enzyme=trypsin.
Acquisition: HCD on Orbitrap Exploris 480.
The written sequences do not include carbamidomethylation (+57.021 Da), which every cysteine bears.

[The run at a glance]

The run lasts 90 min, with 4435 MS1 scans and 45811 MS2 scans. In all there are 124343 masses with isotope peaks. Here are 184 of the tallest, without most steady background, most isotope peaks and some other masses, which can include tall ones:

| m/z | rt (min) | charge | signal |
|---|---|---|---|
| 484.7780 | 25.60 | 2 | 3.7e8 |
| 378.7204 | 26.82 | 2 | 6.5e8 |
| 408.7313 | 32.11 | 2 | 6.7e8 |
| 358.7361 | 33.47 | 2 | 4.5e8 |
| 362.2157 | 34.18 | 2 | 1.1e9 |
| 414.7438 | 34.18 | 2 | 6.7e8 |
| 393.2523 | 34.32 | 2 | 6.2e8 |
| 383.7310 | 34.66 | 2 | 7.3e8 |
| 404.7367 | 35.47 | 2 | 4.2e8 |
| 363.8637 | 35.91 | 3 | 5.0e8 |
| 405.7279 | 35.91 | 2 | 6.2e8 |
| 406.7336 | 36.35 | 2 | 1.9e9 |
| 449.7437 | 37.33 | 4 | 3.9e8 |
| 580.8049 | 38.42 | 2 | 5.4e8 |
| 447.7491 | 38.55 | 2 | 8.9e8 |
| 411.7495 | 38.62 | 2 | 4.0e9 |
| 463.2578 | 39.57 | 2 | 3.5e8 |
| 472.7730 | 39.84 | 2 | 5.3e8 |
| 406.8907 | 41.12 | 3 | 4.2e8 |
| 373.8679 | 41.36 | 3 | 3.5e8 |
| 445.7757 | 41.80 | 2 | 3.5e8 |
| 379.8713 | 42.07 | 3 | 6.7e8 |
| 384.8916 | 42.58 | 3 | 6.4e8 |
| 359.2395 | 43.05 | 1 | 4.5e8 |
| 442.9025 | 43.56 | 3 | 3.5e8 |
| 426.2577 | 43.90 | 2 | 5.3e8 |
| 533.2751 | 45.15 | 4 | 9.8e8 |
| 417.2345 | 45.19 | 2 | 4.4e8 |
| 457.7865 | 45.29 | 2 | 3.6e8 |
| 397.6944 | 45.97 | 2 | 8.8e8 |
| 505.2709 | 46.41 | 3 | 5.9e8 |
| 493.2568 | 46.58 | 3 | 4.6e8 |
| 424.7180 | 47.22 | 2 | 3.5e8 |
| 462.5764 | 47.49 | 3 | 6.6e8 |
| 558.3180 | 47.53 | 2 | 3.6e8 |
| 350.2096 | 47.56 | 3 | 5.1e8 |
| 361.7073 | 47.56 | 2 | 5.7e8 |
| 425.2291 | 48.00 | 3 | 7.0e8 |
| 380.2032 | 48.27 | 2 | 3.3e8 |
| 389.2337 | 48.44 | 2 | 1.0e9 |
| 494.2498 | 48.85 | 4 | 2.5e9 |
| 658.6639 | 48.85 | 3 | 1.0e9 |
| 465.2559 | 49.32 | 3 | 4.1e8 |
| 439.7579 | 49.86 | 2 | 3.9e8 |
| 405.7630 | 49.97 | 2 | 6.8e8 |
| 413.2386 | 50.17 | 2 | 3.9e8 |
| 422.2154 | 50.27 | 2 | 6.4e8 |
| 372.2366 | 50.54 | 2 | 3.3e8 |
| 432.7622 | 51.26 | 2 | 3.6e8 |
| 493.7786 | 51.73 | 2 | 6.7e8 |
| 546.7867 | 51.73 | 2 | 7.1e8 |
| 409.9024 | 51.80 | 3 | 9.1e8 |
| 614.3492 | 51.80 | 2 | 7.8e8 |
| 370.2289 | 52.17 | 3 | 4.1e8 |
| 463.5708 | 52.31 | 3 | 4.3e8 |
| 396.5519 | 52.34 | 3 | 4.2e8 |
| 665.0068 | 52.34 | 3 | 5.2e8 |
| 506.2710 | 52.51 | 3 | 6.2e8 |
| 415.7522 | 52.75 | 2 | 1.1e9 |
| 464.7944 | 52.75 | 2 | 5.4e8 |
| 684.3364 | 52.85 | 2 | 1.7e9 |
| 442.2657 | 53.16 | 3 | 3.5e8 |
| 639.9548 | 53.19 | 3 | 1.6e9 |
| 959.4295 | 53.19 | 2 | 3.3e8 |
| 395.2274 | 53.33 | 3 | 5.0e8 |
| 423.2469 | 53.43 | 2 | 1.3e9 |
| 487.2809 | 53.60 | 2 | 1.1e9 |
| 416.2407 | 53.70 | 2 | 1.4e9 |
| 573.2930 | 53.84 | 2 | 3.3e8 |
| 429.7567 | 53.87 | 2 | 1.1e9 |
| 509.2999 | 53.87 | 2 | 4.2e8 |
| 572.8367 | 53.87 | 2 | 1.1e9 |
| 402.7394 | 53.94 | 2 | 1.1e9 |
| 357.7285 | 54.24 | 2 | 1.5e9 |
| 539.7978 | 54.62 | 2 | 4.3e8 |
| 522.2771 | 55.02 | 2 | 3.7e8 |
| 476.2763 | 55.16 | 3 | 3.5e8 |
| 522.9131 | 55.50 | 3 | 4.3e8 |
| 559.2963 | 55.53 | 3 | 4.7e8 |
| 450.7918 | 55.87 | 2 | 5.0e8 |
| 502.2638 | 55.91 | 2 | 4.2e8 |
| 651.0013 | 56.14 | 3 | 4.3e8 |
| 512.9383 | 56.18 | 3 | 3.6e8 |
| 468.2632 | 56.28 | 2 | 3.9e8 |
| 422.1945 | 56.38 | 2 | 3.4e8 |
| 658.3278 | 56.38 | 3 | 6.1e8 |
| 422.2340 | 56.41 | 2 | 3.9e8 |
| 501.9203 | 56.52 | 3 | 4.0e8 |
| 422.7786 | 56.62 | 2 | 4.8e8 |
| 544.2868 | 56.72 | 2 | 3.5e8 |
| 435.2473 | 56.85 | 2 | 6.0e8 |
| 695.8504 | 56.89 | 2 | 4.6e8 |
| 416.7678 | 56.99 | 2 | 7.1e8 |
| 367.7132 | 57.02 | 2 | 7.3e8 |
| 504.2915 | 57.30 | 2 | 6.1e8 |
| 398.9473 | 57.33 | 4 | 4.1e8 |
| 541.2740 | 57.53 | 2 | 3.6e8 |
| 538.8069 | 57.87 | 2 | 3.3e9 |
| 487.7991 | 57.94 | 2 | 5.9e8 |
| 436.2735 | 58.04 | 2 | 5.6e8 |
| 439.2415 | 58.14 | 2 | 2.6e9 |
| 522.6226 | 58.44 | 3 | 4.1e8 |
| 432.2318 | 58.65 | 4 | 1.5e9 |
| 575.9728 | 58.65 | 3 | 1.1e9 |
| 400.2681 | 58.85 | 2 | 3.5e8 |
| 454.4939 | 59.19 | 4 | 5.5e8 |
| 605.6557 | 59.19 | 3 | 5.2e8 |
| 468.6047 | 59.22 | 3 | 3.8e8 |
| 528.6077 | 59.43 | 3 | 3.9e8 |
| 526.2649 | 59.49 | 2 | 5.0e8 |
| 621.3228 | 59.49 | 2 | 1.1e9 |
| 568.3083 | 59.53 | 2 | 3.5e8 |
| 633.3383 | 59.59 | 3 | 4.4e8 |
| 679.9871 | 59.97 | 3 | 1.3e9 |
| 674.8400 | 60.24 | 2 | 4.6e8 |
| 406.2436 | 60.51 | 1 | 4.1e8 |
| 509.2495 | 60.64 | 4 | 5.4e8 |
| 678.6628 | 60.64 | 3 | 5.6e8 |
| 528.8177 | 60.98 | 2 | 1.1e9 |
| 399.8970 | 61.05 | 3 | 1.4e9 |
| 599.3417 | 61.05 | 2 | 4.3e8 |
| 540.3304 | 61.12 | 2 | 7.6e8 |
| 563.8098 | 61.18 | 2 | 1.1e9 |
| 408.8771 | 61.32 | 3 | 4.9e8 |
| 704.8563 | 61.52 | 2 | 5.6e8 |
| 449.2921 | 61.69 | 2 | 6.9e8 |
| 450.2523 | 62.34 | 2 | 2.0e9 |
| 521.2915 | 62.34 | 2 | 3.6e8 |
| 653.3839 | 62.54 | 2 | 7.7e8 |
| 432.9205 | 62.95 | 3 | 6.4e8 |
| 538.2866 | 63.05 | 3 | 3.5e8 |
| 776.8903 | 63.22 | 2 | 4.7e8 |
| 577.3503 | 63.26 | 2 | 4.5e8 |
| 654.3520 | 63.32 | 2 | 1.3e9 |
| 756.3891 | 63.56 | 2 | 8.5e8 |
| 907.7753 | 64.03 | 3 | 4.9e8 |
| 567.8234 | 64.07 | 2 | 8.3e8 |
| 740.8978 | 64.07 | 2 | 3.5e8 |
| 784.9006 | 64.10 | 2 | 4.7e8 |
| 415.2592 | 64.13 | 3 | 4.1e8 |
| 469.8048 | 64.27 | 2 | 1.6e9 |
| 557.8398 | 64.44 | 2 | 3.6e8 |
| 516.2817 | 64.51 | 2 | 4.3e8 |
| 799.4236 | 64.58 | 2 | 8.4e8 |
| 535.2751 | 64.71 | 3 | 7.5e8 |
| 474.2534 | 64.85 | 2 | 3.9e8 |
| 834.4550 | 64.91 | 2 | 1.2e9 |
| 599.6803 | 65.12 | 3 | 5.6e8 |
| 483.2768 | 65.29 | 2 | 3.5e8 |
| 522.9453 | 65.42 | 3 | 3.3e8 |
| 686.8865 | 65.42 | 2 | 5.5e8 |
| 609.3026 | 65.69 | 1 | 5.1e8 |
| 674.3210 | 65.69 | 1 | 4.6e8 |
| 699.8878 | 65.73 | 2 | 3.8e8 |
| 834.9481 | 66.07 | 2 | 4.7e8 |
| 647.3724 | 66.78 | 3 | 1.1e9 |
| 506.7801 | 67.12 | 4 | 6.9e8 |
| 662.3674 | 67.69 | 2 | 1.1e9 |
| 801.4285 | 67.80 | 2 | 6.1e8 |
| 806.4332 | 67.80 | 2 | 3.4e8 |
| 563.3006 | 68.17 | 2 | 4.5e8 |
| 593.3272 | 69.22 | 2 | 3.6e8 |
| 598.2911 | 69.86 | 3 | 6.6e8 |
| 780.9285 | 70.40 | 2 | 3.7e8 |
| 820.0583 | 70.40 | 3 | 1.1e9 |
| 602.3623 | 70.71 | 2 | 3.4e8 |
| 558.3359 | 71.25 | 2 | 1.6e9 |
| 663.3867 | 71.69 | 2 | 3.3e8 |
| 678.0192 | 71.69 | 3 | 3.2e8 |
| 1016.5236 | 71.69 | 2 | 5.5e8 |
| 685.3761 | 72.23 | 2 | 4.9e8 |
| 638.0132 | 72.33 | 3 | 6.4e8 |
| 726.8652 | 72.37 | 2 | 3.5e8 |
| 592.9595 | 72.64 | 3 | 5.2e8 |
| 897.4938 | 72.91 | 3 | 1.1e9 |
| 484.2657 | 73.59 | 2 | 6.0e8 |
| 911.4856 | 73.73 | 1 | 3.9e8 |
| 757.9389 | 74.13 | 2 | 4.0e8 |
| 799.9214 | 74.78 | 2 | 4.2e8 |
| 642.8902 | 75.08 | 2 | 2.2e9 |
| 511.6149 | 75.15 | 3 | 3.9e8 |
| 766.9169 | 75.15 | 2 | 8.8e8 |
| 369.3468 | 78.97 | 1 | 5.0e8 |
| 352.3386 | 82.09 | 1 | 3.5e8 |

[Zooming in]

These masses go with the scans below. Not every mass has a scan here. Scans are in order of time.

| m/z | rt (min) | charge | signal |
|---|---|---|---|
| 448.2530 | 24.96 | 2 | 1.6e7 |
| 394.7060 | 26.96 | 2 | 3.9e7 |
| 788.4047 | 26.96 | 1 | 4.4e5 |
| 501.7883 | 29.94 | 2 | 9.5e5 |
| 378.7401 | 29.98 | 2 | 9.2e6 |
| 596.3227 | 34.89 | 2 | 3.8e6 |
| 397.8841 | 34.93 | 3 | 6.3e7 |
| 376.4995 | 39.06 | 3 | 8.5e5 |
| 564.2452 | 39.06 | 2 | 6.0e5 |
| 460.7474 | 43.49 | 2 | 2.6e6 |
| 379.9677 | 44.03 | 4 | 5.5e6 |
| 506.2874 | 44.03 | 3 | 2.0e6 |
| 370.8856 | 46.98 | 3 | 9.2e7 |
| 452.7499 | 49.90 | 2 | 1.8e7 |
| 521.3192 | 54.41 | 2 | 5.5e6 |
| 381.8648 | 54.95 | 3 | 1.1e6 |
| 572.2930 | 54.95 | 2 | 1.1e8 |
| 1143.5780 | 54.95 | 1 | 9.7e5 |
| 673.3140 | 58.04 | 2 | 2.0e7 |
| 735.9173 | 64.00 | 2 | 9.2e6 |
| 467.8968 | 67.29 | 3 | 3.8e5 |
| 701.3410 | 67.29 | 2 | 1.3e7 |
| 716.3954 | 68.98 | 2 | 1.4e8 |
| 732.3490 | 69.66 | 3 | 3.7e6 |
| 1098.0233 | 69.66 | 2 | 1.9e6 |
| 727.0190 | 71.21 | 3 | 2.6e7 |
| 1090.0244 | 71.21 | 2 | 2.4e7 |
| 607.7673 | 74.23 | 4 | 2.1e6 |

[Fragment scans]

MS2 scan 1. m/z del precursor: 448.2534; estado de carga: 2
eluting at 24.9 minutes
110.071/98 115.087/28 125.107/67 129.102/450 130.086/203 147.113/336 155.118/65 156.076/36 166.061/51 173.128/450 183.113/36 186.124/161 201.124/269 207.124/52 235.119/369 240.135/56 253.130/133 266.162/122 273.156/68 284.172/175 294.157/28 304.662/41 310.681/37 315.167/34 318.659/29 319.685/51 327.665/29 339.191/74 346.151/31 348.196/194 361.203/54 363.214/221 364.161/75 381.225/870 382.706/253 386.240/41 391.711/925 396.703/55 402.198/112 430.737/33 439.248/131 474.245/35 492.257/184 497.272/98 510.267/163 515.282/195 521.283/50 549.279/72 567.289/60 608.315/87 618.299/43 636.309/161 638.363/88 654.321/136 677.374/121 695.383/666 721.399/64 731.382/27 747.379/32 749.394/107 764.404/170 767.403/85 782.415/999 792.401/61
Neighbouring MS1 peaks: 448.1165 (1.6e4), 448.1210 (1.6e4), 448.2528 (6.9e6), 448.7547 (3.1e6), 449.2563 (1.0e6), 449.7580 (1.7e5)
Fragment assignments: 110.071: immonium H, 129.102: y1-H2O, 130.086: y1-NH3, 147.113: y1, 173.128: a2, 183.113: b2-H2O, 186.124: internal GK, 201.124: b2, 207.124: internal PH-CO, 235.119: internal PH, 240.135: b3-H2O, 266.162: y2-H2O, 273.156: internal SGK, 284.172: y2, 310.681: y5-H2O²⁺, 315.167: internal GKE, 319.685: y5²⁺, 339.191: y6-H2O²⁺, 346.151: internal EPH-H2O, 348.196: y6²⁺, 363.214: y3-H2O, 364.161: internal EPH, 381.225: y3, 382.706: y7-H2O²⁺, 386.240: b4, 391.711: y7²⁺, 402.198: internal SGKE, 439.248: precursor-H2O²⁺, 492.257: y4-H2O, 497.272: b5-H2O, 510.267: y4, 515.282: b5, 638.363: y5, 677.374: y6-H2O, 695.383: y6, 721.399: a7, 731.382: b7-H2O, 749.394: b7, 764.404: y7-H2O, 782.415: y7
Assignment: ISGKEPHK
Reliability: low, 50%
Other possibilities: LSGKEPHK (low, 50%)
The I/L forms fit the peaks equally well.

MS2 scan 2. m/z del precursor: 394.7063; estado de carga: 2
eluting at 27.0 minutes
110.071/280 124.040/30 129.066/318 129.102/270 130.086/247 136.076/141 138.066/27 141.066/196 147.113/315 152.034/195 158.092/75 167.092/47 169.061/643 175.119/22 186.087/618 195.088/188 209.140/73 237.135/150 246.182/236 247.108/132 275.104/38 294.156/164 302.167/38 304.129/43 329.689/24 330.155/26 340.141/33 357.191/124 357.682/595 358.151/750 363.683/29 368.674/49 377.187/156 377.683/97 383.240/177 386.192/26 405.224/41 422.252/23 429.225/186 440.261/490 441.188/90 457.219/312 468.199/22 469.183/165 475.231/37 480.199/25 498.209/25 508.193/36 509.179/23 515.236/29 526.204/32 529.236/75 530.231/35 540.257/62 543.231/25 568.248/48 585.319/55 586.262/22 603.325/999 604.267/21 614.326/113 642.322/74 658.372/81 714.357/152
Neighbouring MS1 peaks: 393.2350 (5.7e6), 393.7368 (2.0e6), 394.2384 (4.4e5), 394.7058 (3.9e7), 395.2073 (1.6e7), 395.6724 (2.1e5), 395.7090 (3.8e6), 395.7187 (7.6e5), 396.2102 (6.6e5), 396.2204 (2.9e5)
Fragment assignments: 110.071: immonium H, 129.102: y1-H2O, 130.086: y1-NH3, 136.076: immonium Y, 147.113: y1, 158.092: a2, 167.092: internal GH-CO, 169.061: b2-NH3, 186.087: b2, 195.088: internal GH, 209.140: internal HV-CO, 237.135: internal HV, 246.182: y2, 294.156: internal GHV, 302.167: y5²⁺, 357.682: y6-NH3²⁺, 358.151: internal YGH, 383.240: y3, 386.192: precursor-NH3²⁺, 422.252: y4-H2O, 440.261: y4, 457.219: internal YGHV, 515.236: a5, 526.204: b5-NH3, 543.231: b5, 603.325: y5, 714.357: y6-NH3
Assignment: GQYGHVK
Reliability: very high, 98%

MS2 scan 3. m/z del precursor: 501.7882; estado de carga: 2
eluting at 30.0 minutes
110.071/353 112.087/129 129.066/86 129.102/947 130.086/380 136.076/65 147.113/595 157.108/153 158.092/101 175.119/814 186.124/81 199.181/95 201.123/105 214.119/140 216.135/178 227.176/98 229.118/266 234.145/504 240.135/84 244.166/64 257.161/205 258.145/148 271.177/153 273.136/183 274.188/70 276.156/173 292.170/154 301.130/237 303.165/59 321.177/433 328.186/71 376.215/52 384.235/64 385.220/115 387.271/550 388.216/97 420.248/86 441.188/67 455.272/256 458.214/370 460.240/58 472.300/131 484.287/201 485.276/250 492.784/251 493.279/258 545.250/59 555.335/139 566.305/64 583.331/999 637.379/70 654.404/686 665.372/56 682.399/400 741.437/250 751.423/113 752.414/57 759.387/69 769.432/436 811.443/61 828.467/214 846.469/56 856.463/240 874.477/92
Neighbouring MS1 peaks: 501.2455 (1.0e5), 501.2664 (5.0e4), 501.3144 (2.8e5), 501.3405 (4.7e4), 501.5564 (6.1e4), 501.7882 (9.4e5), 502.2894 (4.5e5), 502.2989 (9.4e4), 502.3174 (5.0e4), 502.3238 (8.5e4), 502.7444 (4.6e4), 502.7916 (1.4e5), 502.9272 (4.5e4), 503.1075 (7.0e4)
Fragment assignments: 112.087: immonium R-NH3, 129.066: internal GA, 129.102: y1-H2O, 130.086: y1-NH3, 147.113: y1, 216.135: y2-H2O, 234.145: y2, 292.170: b6²⁺, 303.165: y3-H2O, 321.177: y3, 376.215: b8-H2O²⁺, 384.235: b4, 385.220: b8²⁺, 420.248: y4, 455.272: b5, 492.784: precursor-H2O²⁺, 493.279: precursor-NH3²⁺, 555.335: a6, 566.305: b6-NH3, 583.331: b6, 654.404: a7, 665.372: b7-NH3, 682.399: b7, 741.437: a8, 751.423: b8-H2O, 769.432: b8, 828.467: a9, 846.469: y9, 856.463: b9
Assignment: RLGGAQVSSK
Reliability: very high, 99%

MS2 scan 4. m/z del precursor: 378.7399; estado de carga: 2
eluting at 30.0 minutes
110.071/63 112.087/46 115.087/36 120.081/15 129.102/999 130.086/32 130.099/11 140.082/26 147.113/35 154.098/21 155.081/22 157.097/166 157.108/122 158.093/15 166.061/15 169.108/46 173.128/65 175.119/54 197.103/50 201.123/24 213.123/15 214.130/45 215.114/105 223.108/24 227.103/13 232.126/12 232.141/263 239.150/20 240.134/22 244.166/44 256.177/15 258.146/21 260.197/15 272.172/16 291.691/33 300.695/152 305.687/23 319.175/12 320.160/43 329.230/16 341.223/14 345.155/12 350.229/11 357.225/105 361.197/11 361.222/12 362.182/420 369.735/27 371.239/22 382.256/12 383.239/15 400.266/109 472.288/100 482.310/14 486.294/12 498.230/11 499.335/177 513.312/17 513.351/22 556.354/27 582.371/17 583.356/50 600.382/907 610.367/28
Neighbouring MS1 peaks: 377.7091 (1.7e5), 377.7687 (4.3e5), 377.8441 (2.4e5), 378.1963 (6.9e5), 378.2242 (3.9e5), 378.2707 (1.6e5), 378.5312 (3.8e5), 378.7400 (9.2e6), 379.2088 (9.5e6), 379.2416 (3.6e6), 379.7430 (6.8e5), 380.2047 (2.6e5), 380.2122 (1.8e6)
Fragment assignments: 112.087: immonium R-NH3, 129.102: a2, 130.086: y1-NH3, 147.113: y1, 157.097: b2, 173.128: internal VT-CO, 201.123: internal VT, 240.134: b3-H2O, 244.166: y2, 256.177: internal VR, 258.146: b3, 291.691: y5-H2O²⁺, 300.695: y5²⁺, 305.687: b6²⁺, 341.223: y6-H2O²⁺, 350.229: y6²⁺, 357.225: internal TVR, 369.735: precursor-H2O²⁺, 382.256: y3-H2O, 383.239: y3-NH3, 400.266: y3, 482.310: y4-NH3, 499.335: y4, 513.312: b5, 582.371: y5-H2O, 583.356: y5-NH3, 600.382: y5, 610.367: b6
Assignment: GVTVRPK
Reliability: very high, 99%

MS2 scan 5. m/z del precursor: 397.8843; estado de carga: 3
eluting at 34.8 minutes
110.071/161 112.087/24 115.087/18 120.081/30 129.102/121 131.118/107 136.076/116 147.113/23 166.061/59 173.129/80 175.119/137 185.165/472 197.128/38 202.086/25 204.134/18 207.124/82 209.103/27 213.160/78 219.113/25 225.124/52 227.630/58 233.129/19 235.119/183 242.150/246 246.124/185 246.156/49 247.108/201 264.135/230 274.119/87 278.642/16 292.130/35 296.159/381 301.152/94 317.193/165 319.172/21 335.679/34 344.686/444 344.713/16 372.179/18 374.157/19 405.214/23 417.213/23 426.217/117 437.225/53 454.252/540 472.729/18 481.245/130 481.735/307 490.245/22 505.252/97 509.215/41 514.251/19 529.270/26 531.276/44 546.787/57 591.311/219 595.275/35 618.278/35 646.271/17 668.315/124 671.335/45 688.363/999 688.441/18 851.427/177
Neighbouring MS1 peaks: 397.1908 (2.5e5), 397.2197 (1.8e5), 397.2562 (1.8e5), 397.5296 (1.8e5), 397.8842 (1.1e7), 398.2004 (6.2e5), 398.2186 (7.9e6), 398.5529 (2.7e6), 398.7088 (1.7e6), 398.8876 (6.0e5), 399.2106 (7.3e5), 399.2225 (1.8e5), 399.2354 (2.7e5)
Fragment assignments: 110.071: immonium H, 112.087: immonium R-NH3, 136.076: immonium Y, 175.119: y1, 185.165: a2, 207.124: internal PH-CO, 209.103: internal HA, 213.160: b2, 227.630: y4²⁺, 235.119: internal PH, 242.150: internal LQ, 246.156: y2, 264.135: internal QY-CO, 292.130: internal QY, 296.159: y5²⁺, 317.193: y3, 344.686: y6²⁺, 372.179: internal PHH, 405.214: internal LQY, 426.217: y7²⁺, 437.225: y4-NH3, 454.252: y4, 481.735: y8-NH3²⁺, 490.245: y8²⁺, 514.251: internal PHHAA, 546.787: y9²⁺, 591.311: y5, 671.335: y6-NH3, 688.363: y6, 851.427: y7
Assignment: VLQYPHHAAR
Reliability: very high, 99%

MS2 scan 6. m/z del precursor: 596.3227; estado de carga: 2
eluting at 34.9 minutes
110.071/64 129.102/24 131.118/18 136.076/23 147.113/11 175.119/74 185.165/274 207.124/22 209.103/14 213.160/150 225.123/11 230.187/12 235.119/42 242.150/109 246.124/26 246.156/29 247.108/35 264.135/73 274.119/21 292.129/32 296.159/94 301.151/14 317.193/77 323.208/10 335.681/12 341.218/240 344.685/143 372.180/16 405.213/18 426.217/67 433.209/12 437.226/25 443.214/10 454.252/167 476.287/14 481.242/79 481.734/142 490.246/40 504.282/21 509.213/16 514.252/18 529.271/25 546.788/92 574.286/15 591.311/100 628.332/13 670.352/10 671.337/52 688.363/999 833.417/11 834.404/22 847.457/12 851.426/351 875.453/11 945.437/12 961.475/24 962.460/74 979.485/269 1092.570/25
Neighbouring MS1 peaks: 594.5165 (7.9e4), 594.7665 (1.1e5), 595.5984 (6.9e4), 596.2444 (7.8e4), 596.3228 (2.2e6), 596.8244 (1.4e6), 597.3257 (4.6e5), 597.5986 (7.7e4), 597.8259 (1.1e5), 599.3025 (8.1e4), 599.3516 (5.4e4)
The same neutral mass as scan 5, at another charge and at about the same time. The peaks in common include scan 5's y5, y5²⁺, y6, y6²⁺, y7, y7²⁺, y8²⁺ and y9²⁺.
Fragment assignments: 110.071: immonium H, 136.076: immonium Y, 175.119: y1, 185.165: a2, 207.124: internal PH-CO, 209.103: internal HA, 213.160: b2, 235.119: internal PH, 242.150: internal LQ, 246.156: y2, 264.135: internal QY-CO, 292.129: internal QY, 296.159: y5²⁺, 317.193: y3, 323.208: b3-H2O, 341.218: b3, 344.685: y6²⁺, 372.180: internal PHH, 405.213: internal LQY, 426.217: y7²⁺, 437.226: y4-NH3, 443.214: internal PHHA, 454.252: y4, 476.287: a4, 481.734: y8-NH3²⁺, 490.246: y8²⁺, 504.282: b4, 514.252: internal PHHAA, 546.788: y9²⁺, 574.286: y5-NH3, 591.311: y5, 671.337: y6-NH3, 688.363: y6, 834.404: y7-NH3, 847.457: a7, 851.426: y7, 875.453: b7, 962.460: y8-NH3, 979.485: y8, 1092.570: y9
Assignment: VLQYPHHAAR
Reliability: very high, 99%

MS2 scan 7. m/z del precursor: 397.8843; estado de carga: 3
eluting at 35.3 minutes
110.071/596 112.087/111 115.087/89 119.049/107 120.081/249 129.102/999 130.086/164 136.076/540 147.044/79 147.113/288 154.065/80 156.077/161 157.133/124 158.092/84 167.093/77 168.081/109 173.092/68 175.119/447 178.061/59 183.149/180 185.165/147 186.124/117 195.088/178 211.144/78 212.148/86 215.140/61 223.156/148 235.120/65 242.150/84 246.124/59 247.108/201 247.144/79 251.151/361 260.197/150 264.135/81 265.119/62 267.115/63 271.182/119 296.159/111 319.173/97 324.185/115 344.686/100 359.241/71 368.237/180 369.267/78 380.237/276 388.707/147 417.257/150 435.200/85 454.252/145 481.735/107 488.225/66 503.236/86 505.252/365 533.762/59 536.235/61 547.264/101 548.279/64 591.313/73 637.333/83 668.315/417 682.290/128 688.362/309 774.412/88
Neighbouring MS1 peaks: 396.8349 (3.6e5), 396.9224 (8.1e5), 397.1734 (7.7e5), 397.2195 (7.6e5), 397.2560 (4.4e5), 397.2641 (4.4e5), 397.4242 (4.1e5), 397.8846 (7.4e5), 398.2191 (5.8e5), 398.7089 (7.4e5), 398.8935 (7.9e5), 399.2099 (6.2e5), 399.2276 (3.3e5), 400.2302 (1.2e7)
The same precursor as scan 5 and at about the same time. Shared peaks include that scan's y1, y4, y5, y5²⁺, y6 and y6²⁺.
Fragment assignments: 110.071: immonium H, 112.087: immonium R-NH3, 136.076: immonium Y, 158.092: y1-NH3, 175.119: y1, 185.165: a2, 296.159: y5²⁺, 344.686: y6²⁺, 454.252: y4, 481.735: y8-NH3²⁺, 591.313: y5, 688.362: y6
Assignment: VLQYPHHAAR
Reliability: high, 90%

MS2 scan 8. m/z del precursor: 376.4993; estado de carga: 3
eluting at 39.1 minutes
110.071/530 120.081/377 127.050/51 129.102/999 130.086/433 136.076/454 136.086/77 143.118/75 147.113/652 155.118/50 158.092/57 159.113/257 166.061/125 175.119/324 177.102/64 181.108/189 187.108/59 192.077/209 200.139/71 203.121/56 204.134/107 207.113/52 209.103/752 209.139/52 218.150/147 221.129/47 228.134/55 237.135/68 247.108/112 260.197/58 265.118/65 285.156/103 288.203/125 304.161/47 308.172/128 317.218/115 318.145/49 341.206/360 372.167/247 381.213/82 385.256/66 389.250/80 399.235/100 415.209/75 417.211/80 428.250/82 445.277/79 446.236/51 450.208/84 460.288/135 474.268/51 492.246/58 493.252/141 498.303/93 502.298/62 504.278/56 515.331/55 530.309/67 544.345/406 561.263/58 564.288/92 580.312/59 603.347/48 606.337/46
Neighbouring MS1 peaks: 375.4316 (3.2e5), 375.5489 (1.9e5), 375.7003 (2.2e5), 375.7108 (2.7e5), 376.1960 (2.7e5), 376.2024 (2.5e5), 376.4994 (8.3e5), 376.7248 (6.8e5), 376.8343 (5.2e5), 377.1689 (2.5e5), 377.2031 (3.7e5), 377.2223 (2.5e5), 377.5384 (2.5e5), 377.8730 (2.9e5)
Fragment assignments: 110.071: immonium H, 129.102: y1-H2O, 130.086: y1-NH3, 136.076: immonium Y, 147.113: y1, 181.108: a2, 200.139: y2-H2O, 209.103: b2, 218.150: y2, 372.167: b3, 381.213: y3, 492.246: y4-H2O
Assignment: AHYMDEYAK
Reliability: very high, 99%

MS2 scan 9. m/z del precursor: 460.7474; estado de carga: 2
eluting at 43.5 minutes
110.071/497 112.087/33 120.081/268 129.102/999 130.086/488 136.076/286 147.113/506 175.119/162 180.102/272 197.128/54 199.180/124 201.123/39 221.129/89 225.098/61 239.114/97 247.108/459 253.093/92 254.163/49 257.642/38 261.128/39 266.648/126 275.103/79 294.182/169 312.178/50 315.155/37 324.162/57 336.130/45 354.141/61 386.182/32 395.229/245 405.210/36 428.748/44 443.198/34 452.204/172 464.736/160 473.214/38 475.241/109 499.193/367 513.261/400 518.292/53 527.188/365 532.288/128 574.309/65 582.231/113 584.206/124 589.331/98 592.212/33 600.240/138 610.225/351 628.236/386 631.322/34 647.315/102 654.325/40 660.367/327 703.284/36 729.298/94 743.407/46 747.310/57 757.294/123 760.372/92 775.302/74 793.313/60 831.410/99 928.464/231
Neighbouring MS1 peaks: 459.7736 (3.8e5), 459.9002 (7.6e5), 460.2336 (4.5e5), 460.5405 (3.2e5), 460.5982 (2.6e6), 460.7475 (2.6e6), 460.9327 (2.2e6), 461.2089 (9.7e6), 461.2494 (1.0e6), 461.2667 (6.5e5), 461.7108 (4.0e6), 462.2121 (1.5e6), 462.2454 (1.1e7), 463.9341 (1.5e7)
Fragment assignments: 112.087: immonium R-NH3, 175.119: y1, 197.128: b2-CH4SO, 261.128: b2, 405.210: y3, 428.748: precursor-CH4SO²⁺, 518.292: y4, 589.331: y5, 660.367: y6, 743.407: y7-CH4SO
Assignment: LM(+15.99)AALTER
Reliability: high, 90%
Likely also present: IIKPPAGEVYHR, 3+, precursor 460.60. Ions: 312.178: y2, 475.241: y3, 574.309: y4, 760.372: y6, 831.410: y7, 928.464: y8

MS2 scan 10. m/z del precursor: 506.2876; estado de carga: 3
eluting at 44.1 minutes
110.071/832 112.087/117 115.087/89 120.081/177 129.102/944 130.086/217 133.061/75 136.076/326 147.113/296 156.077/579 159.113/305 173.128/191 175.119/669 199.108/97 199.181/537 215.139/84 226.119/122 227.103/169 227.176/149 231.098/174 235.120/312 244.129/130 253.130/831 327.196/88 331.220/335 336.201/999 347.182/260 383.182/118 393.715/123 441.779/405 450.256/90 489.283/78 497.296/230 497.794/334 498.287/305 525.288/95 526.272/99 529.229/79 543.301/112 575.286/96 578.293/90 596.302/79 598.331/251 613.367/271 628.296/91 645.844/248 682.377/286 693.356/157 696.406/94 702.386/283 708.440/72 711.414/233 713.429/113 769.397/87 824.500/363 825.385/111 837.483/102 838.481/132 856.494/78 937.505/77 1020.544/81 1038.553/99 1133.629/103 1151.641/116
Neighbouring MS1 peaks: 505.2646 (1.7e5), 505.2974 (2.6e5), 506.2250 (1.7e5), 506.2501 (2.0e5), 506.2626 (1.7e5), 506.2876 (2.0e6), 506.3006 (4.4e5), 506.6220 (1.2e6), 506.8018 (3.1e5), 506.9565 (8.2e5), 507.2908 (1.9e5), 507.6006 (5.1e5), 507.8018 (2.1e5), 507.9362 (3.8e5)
Fragment assignments: 110.071: immonium H, 112.087: immonium R-NH3, 156.077: y1, 199.181: a2, 227.176: b2, 235.120: y2-H2O, 253.130: y2, 347.182: y6²⁺, 578.293: y5-H2O, 596.302: y5, 645.844: y11²⁺, 693.356: y6, 696.406: b6, 702.386: y12²⁺, 824.500: b7
Assignment: ILSRPEKPELTPH
Reliability: very high, 98%

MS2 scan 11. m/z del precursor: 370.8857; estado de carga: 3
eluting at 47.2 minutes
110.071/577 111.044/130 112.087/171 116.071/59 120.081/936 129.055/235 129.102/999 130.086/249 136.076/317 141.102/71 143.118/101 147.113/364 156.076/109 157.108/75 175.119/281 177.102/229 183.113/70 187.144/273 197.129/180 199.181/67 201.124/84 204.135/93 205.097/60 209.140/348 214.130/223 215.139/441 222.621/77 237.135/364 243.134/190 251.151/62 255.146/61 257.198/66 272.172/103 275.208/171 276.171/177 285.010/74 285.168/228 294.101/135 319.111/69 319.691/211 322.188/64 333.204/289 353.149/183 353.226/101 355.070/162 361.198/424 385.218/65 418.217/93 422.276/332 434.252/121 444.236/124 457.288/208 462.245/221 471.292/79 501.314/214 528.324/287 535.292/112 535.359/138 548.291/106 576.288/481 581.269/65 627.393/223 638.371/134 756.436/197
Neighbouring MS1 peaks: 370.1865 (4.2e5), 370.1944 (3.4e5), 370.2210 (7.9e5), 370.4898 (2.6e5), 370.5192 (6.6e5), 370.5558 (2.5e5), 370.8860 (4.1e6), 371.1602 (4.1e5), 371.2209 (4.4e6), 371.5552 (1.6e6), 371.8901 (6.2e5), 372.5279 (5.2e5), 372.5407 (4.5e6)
Fragment assignments: 112.087: immonium R-NH3, 120.081: immonium F, 129.102: y1-H2O, 130.086: y1-NH3, 147.113: y1, 214.130: b2, 222.621: b4-H2O²⁺, 257.198: y2-H2O, 275.208: y2, 333.204: a3, 361.198: b3, 422.276: y3, 434.252: a4, 444.236: b4-H2O, 462.245: b4, 535.359: y4, 548.291: a5, 576.288: b5
Assignment: RGFTNIFKK
Reliability: very high, 99%
Likely also present: LEIEVAGKPR, 3+, precursor 371.22. Ions: 175.119: y1, 243.134: b2, 272.172: y2, 457.288: y4, 528.324: y5, 627.393: y6, 756.436: y7

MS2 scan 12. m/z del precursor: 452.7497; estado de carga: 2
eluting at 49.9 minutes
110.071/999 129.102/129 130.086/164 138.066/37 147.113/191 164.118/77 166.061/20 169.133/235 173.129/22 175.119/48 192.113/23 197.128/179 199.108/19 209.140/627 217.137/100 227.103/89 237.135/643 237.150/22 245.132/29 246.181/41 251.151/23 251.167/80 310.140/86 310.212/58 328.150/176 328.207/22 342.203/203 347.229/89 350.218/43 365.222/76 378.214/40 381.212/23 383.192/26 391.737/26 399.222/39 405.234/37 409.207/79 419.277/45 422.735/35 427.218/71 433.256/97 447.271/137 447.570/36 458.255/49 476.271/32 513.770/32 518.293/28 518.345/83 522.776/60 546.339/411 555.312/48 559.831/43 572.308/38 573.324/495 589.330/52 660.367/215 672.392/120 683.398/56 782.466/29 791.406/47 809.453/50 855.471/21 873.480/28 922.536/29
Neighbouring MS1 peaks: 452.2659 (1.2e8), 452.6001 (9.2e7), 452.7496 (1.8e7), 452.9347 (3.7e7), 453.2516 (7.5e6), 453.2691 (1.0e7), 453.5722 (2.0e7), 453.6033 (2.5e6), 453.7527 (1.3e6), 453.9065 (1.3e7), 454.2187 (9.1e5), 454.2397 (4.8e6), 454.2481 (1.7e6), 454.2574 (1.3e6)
Compared with scan 9, the neutral mass is about 16.00 Da lighter. Recurring here: that scan's y1, y4, y5 and y6. Moved by the same mass: scan 9's b2 to 245.132.
Fragment assignments: 175.119: y1, 217.137: a2, 245.132: b2, 518.293: y4, 572.308: y5-NH3, 589.330: y5, 660.367: y6, 791.406: y7
Assignment: LMAALTER
Reliability: high, 90%

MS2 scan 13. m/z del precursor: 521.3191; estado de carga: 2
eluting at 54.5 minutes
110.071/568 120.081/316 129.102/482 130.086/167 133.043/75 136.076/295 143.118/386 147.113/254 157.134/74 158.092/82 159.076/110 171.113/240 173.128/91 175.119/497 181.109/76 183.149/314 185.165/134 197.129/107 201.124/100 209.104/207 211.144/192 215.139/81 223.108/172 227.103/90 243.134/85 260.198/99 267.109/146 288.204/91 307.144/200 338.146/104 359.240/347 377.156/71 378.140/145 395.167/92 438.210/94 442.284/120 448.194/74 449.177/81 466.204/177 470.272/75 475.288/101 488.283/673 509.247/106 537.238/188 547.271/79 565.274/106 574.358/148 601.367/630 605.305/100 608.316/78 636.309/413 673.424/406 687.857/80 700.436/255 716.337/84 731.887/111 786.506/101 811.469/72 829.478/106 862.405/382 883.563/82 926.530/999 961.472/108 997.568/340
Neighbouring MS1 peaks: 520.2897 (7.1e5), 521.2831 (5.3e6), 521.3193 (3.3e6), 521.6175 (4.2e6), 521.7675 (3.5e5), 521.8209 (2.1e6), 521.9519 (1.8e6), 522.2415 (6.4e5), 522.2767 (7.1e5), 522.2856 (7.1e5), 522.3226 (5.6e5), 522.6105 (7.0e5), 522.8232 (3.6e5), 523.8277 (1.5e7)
Fragment assignments: 129.102: y1-H2O, 130.086: y1-NH3, 147.113: y1, 159.076: b2, 260.198: y2, 442.284: y9²⁺, 475.288: y5, 574.358: y6, 673.424: y7, 786.506: y8, 883.563: y9
Assignment: GTPIVVGSALK
Reliability: high, 90%

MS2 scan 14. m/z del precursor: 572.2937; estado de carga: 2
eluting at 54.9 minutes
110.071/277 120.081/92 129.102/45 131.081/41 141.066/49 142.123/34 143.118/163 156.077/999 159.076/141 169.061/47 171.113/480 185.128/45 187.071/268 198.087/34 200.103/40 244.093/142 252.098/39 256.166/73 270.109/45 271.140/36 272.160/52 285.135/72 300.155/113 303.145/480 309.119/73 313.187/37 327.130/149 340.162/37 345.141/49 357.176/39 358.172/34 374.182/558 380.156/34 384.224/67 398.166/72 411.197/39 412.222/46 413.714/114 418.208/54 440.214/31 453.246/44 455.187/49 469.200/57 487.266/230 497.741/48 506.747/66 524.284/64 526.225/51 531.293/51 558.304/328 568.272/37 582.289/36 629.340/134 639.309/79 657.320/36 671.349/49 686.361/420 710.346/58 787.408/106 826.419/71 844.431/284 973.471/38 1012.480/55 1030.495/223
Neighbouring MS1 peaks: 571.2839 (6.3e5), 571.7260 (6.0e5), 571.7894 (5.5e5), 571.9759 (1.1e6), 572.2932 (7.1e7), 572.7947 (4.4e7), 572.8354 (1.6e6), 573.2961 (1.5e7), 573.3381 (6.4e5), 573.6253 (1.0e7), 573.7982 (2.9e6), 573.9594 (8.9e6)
Fragment assignments: 110.071: immonium H, 120.081: immonium F, 131.081: internal GT-CO, 141.066: internal GT-H2O, 143.118: a2, 156.077: y1, 159.076: internal GT, 169.061: internal GE-H2O, 171.113: b2, 185.128: internal AI, 187.071: internal GE, 200.103: internal GAA, 244.093: internal GEG, 256.166: internal AAI, 272.160: a3, 285.135: y2-H2O, 300.155: b3, 303.145: y2, 313.187: internal GAAI, 345.141: internal GEGT, 357.176: b4, 374.182: y3, 413.714: y9-H2O²⁺, 440.214: b5-H2O, 487.266: y4, 506.747: y11-H2O²⁺, 558.304: y5, 568.272: b7-H2O, 629.340: y6, 639.309: b8-H2O, 657.320: b8, 686.361: y7, 787.408: y8, 826.419: y9-H2O, 844.431: y9, 973.471: y10, 1012.480: y11-H2O, 1030.495: y11
Assignment: LGEGTGAAIAFH
Reliability: very high, 99%

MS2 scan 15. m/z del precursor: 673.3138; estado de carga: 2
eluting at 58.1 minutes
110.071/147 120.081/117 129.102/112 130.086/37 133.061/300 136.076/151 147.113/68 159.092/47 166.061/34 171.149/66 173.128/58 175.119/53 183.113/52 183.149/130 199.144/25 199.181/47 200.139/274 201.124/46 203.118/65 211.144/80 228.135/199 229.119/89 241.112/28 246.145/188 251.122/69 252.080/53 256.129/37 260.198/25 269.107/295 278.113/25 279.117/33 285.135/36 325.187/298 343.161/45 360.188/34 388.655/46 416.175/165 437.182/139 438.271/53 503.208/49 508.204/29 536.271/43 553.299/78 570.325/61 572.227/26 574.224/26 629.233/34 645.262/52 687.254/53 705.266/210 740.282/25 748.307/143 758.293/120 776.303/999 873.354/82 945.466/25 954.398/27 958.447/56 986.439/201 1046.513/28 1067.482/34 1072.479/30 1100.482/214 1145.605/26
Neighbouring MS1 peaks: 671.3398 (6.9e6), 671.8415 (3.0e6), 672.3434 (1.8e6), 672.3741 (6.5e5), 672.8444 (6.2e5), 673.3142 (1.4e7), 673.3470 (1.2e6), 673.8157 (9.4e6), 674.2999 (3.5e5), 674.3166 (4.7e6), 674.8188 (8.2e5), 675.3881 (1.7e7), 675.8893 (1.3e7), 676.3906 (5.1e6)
Fragment assignments: 110.071: immonium H, 120.081: immonium F, 133.061: y1, 183.149: internal PI-CO, 211.144: internal PI, 228.135: y2-H2O, 229.119: y2-NH3, 241.112: a2, 246.145: y2, 269.107: b2, 285.135: internal HF, 325.187: internal PIN, 343.161: y3-NH3, 360.188: y3, 388.655: b7²⁺, 416.175: b3, 437.182: b8²⁺, 438.271: internal PINL, 503.208: b4, 553.299: y5-NH3, 570.325: y5, 572.227: b5-H2O, 687.254: b6-H2O, 705.266: b6, 748.307: a7, 758.293: b7-H2O, 776.303: b7, 873.354: b8, 958.447: a9, 986.439: b9, 1100.482: b10
Assignment: MHFSSDAPINLN
Reliability: very high, 99%

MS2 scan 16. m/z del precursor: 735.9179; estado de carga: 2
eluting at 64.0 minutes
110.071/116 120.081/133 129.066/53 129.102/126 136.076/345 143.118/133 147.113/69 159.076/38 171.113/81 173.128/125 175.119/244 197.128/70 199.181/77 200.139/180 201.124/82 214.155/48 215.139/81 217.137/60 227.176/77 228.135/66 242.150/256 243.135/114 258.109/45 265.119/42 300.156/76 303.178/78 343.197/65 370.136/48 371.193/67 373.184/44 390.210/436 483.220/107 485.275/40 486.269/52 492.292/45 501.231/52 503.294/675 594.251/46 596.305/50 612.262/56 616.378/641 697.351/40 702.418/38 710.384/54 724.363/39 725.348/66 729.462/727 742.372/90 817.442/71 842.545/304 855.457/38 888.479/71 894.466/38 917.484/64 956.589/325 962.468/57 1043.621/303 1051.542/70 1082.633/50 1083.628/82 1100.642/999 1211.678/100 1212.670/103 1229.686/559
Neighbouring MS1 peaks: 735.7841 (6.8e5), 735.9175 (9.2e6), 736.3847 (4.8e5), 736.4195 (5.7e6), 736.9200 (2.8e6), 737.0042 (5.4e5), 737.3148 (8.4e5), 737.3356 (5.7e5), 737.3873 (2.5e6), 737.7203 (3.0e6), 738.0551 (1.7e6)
Fragment assignments: 129.066: b2, 143.118: internal GI-CO, 171.113: internal GI, 173.128: internal LS-CO, 175.119: y1, 199.181: internal LL-CO, 200.139: internal NL-CO, 201.124: internal LS, 214.155: a3, 215.139: internal IE-CO, 227.176: internal LL, 228.135: internal NL, 242.150: b3, 243.135: internal IE, 300.156: internal GIE, 303.178: y2, 343.197: a4, 371.193: b4, 373.184: y3-NH3, 390.210: y3, 486.269: y4-NH3, 503.294: y4, 612.262: b7-NH3, 616.378: y5, 724.363: b8-H2O, 725.348: b8-NH3, 729.462: y6, 742.372: b8, 842.545: y7, 855.457: b9, 956.589: y8, 1043.621: y9, 1082.633: y10-H2O, 1100.642: y10, 1211.678: y11-H2O, 1229.686: y11
Assignment: AGIEGSNLLILSQR
Reliability: very high, 99%

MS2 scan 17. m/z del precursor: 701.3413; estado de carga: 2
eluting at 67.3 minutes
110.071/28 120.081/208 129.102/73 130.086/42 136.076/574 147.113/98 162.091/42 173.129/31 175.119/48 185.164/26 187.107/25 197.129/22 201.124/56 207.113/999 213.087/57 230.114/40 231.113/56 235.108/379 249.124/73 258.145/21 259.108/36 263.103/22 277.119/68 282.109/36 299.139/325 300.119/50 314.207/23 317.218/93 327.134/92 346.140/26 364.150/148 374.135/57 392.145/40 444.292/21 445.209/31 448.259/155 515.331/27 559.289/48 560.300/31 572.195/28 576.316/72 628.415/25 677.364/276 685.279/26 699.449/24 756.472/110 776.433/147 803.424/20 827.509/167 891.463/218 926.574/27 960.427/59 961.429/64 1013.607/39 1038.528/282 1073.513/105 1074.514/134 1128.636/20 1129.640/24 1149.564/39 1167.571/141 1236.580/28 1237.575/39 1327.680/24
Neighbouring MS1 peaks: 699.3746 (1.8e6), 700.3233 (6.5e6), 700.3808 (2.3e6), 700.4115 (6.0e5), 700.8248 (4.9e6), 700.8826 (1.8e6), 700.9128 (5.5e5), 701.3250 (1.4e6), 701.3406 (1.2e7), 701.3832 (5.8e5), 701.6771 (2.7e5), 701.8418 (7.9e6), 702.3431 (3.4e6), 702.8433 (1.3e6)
Fragment assignments: 120.081: immonium F, 129.102: y1-H2O, 130.086: y1-NH3, 147.113: y1, 173.129: internal VT-CO, 201.124: internal VT, 207.113: a2, 230.114: internal TQ, 235.108: b2, 249.124: internal FE-CO, 259.108: internal FE-H2O, 263.103: internal FD, 277.119: internal FE, 317.218: y3, 346.140: b3-H2O, 364.150: b3, 374.135: internal EFD-H2O, 392.145: internal EFD, 448.259: y4, 559.289: y5-NH3, 576.316: y5, 677.364: y6, 776.433: y7, 891.463: y8, 1038.528: y9, 1149.564: y10-H2O, 1167.571: y10
Assignment: SFEFDVTQMGLK
Reliability: very high, 99%

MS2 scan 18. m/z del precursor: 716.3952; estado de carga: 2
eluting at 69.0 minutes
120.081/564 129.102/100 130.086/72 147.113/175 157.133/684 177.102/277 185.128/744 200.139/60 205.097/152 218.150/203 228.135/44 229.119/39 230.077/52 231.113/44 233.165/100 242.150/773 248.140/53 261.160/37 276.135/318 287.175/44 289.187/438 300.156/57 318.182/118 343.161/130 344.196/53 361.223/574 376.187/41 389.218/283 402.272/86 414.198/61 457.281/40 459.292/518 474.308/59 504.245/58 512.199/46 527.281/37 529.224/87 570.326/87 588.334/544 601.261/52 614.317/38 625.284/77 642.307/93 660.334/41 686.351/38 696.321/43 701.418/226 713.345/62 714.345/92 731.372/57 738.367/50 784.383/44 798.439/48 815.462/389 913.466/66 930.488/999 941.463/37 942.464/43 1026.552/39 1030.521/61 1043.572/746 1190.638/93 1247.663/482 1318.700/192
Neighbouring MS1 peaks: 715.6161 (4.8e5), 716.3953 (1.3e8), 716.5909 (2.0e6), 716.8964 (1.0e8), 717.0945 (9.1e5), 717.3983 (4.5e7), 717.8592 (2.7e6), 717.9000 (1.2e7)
Fragment assignments: no assignments
Assignment: unknown

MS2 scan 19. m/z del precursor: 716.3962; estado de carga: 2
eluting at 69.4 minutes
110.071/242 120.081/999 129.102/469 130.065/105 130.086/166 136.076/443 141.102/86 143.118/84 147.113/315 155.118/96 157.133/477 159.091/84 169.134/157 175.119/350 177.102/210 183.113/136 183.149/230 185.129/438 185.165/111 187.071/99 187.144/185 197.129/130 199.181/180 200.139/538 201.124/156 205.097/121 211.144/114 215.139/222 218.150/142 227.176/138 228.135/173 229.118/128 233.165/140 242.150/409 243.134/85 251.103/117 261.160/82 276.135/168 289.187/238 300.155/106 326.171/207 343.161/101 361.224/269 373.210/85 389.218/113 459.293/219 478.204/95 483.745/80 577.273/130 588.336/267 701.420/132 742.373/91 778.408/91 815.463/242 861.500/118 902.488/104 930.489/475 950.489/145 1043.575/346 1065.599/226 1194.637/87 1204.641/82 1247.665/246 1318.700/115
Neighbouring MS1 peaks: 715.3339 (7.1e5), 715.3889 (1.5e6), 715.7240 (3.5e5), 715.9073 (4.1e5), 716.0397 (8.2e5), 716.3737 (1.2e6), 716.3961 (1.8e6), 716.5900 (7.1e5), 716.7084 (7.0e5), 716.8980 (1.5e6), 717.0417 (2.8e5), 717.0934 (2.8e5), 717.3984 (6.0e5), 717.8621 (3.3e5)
Fragment assignments: no assignments
Assignment: unidentified

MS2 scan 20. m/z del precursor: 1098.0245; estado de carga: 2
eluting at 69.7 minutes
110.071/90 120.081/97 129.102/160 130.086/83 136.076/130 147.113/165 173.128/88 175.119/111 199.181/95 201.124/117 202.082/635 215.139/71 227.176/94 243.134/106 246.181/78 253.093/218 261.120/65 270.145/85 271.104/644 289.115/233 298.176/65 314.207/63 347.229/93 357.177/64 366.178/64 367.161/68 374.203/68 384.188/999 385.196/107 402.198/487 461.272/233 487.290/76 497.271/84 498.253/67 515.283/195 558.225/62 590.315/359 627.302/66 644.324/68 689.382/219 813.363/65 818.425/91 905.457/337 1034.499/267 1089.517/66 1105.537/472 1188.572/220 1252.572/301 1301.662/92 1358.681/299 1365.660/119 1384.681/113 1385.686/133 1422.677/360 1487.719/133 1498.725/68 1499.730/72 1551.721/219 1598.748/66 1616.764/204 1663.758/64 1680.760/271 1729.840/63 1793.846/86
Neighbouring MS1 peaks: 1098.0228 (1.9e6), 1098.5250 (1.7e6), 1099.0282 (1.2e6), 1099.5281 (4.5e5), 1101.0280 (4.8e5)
Fragment assignments: 129.102: y1-H2O, 130.086: y1-NH3, 147.113: y1, 173.128: internal SL-CO, 199.181: internal LI-CO, 201.124: internal SL, 202.082: b2, 215.139: internal IE-CO, 227.176: internal LI, 243.134: internal IE, 246.181: y2, 261.120: a3, 271.104: b3-H2O, 289.115: b3, 314.207: internal SLI, 347.229: y3, 374.203: a4, 384.188: b4-H2O, 402.198: b4, 461.272: y4, 487.290: a5, 497.271: b5-H2O, 498.253: b5-NH3, 515.283: b5, 590.315: y5, 627.302: b6-NH3, 644.324: b6, 689.382: y6, 813.363: b8-NH3, 818.425: y7, 905.457: y8, 1034.499: y9, 1089.517: precursor-NH3²⁺, 1105.537: y10, 1188.572: y11-CH4SO, 1252.572: y11, 1301.662: y12-CH4SO, 1358.681: y13-CH4SO, 1365.660: y12, 1422.677: y13, 1487.719: y14-CH4SO, 1551.721: y14, 1616.764: y15-CH4SO, 1680.760: y15, 1729.840: y16-CH4SO, 1793.846: y16
Assignment: NSSLIEEGLM(+15.99)AESEVENTVK
Reliability: very high, 99%

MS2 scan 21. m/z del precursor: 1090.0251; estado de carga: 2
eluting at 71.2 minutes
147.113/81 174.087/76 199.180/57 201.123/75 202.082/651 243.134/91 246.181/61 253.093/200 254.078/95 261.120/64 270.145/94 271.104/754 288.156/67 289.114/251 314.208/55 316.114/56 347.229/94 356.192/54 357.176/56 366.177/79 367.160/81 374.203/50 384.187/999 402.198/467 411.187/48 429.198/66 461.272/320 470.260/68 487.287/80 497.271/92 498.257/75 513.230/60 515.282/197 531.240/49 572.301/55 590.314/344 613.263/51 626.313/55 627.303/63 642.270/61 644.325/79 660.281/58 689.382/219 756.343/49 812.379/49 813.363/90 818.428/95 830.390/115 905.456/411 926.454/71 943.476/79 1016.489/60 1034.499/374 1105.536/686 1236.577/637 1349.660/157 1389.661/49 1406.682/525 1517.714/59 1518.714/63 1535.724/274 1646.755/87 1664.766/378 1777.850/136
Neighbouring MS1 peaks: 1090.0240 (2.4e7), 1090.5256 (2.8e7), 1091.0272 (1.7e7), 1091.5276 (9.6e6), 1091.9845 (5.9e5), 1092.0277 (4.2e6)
Against scan 20, the neutral mass is about 16.00 Da lighter. The peaks in common include scan 20's y3, y4, y5, y6, y7, y8, y9 and y10. Shifted by that mass: that scan's y11 to 1236.577, y12 to 1349.660, y13 to 1406.682, y14 to 1535.724, y15 to 1664.766.
Fragment assignments: 147.113: y1, 174.087: a2, 201.123: internal SL, 202.082: b2, 243.134: internal IE, 246.181: y2, 261.120: a3, 270.145: internal SSL-H2O, 271.104: b3-H2O, 288.156: internal SSL, 289.114: b3, 314.208: internal SLI, 316.114: internal EEG, 347.229: y3, 374.203: a4, 384.187: b4-H2O, 402.198: b4, 429.198: internal IEEG, 461.272: y4, 487.287: a5, 497.271: b5-H2O, 498.257: b5-NH3, 515.282: b5, 572.301: y5-H2O, 590.314: y5, 626.313: b6-H2O, 627.303: b6-NH3, 644.325: b6, 689.382: y6, 756.343: b7-NH3, 812.379: b8-H2O, 813.363: b8-NH3, 818.428: y7, 830.390: b8, 905.456: y8, 926.454: b9-NH3, 943.476: b9, 1016.489: y9-H2O, 1034.499: y9, 1105.536: y10, 1236.577: y11, 1349.660: y12, 1389.661: y13-NH3, 1406.682: y13, 1517.714: y14-H2O, 1518.714: y14-H2O+i, 1535.724: y14, 1646.755: y15-H2O, 1664.766: y15, 1777.850: y16
Assignment: NSSLIEEGLMAESEVENTVK
Reliability: very high, 99%

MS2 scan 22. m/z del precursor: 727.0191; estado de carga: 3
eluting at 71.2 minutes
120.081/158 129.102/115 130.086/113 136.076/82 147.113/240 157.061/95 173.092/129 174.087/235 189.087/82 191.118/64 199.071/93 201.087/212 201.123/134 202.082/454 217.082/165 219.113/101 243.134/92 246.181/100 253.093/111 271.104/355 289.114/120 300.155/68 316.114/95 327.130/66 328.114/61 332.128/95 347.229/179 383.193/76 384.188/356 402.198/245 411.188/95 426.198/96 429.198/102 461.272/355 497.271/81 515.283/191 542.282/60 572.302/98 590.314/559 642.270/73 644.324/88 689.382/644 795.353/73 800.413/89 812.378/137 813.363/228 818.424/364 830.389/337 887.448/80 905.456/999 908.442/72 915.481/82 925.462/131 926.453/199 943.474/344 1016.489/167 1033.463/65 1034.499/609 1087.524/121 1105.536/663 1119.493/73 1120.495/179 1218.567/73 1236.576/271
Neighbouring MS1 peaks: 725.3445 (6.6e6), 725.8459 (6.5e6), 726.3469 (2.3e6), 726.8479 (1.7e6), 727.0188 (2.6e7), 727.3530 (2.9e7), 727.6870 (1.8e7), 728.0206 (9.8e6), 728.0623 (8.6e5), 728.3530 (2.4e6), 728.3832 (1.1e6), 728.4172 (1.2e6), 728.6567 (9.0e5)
The same neutral mass as scan 21, in a different charge state and at about the same time. Shared peaks include that scan's y4, y5, y6, y7, y8, y9, y10 and y11.
Fragment assignments: 129.102: y1-H2O, 130.086: y1-NH3, 147.113: y1, 173.092: internal AE-CO, 174.087: a2, 189.087: internal ES-CO, 199.071: internal ES-H2O, 201.087: internal AE, 201.123: internal SL, 202.082: b2, 217.082: internal ES, 243.134: internal IE, 246.181: y2, 271.104: b3-H2O, 289.114: b3, 300.155: internal EGL, 316.114: internal EEG, 332.128: internal MAE, 347.229: y3, 384.188: b4-H2O, 402.198: b4, 429.198: internal IEEG, 461.272: y4, 497.271: b5-H2O, 515.283: b5, 572.302: y5-H2O, 590.314: y5, 644.324: b6, 689.382: y6, 800.413: y7-H2O, 812.378: b8-H2O, 813.363: b8-NH3, 818.424: y7, 830.389: b8, 887.448: y8-H2O, 905.456: y8, 915.481: a9, 925.462: b9-H2O, 926.453: b9-NH3, 943.474: b9, 1016.489: y9-H2O, 1034.499: y9, 1087.524: y10-H2O, 1105.536: y10, 1218.567: y11-H2O, 1236.576: y11
Assignment: NSSLIEEGLMAESEVENTVK
Reliability: very high, 98%

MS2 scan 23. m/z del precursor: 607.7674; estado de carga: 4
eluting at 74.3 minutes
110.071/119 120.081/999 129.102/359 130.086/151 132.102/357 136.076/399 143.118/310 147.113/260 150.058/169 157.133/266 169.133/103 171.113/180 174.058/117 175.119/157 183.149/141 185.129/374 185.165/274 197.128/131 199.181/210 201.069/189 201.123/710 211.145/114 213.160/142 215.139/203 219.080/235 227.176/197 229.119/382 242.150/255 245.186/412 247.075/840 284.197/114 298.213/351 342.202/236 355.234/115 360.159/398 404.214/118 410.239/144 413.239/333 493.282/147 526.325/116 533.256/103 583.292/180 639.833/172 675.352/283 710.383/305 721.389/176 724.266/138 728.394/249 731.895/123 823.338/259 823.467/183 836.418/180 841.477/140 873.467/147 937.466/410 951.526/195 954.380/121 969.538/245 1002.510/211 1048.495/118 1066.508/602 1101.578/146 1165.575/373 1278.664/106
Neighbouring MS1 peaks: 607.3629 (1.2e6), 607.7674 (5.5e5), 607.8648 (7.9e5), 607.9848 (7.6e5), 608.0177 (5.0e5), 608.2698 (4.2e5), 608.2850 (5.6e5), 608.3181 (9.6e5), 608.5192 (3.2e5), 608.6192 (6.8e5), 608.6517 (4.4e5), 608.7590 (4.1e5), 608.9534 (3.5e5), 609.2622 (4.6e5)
Fragment assignments: no assignments
Assignment: no reliable match

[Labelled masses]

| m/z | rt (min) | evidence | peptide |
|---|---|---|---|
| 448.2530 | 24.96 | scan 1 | ISGKEPHK (I or L uncertain) |
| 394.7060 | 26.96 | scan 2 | GQYGHVK |
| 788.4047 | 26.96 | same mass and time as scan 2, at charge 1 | GQYGHVK |
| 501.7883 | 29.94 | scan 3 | RLGGAQVSSK |
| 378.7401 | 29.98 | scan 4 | GVTVRPK |
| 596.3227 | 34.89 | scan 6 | VLQYPHHAAR |
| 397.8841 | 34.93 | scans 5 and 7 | VLQYPHHAAR |
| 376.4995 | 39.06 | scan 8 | AHYMDEYAK |
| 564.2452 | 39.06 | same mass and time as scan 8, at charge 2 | AHYMDEYAK |
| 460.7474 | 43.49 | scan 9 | LM(+15.99)AALTER |
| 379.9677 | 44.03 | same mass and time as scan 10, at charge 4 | ILSRPEKPELTPH |
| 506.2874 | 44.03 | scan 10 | ILSRPEKPELTPH |
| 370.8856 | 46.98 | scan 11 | RGFTNIFKK |
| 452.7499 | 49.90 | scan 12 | LMAALTER |
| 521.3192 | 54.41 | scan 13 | GTPIVVGSALK |
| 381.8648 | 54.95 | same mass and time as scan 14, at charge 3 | LGEGTGAAIAFH |
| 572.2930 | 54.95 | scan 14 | LGEGTGAAIAFH |
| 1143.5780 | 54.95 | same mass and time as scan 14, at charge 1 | LGEGTGAAIAFH |
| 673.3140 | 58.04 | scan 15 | MHFSSDAPINLN |
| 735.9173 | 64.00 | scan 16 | AGIEGSNLLILSQR |
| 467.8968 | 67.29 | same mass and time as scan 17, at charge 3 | SFEFDVTQMGLK |
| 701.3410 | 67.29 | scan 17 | SFEFDVTQMGLK |
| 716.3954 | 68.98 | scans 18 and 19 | not assigned |
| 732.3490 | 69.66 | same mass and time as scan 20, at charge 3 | NSSLIEEGLM(+15.99)AESEVENTVK |
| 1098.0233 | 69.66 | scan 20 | NSSLIEEGLM(+15.99)AESEVENTVK |
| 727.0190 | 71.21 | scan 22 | NSSLIEEGLMAESEVENTVK |
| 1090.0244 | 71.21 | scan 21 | NSSLIEEGLMAESEVENTVK |
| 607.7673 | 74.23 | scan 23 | not assigned |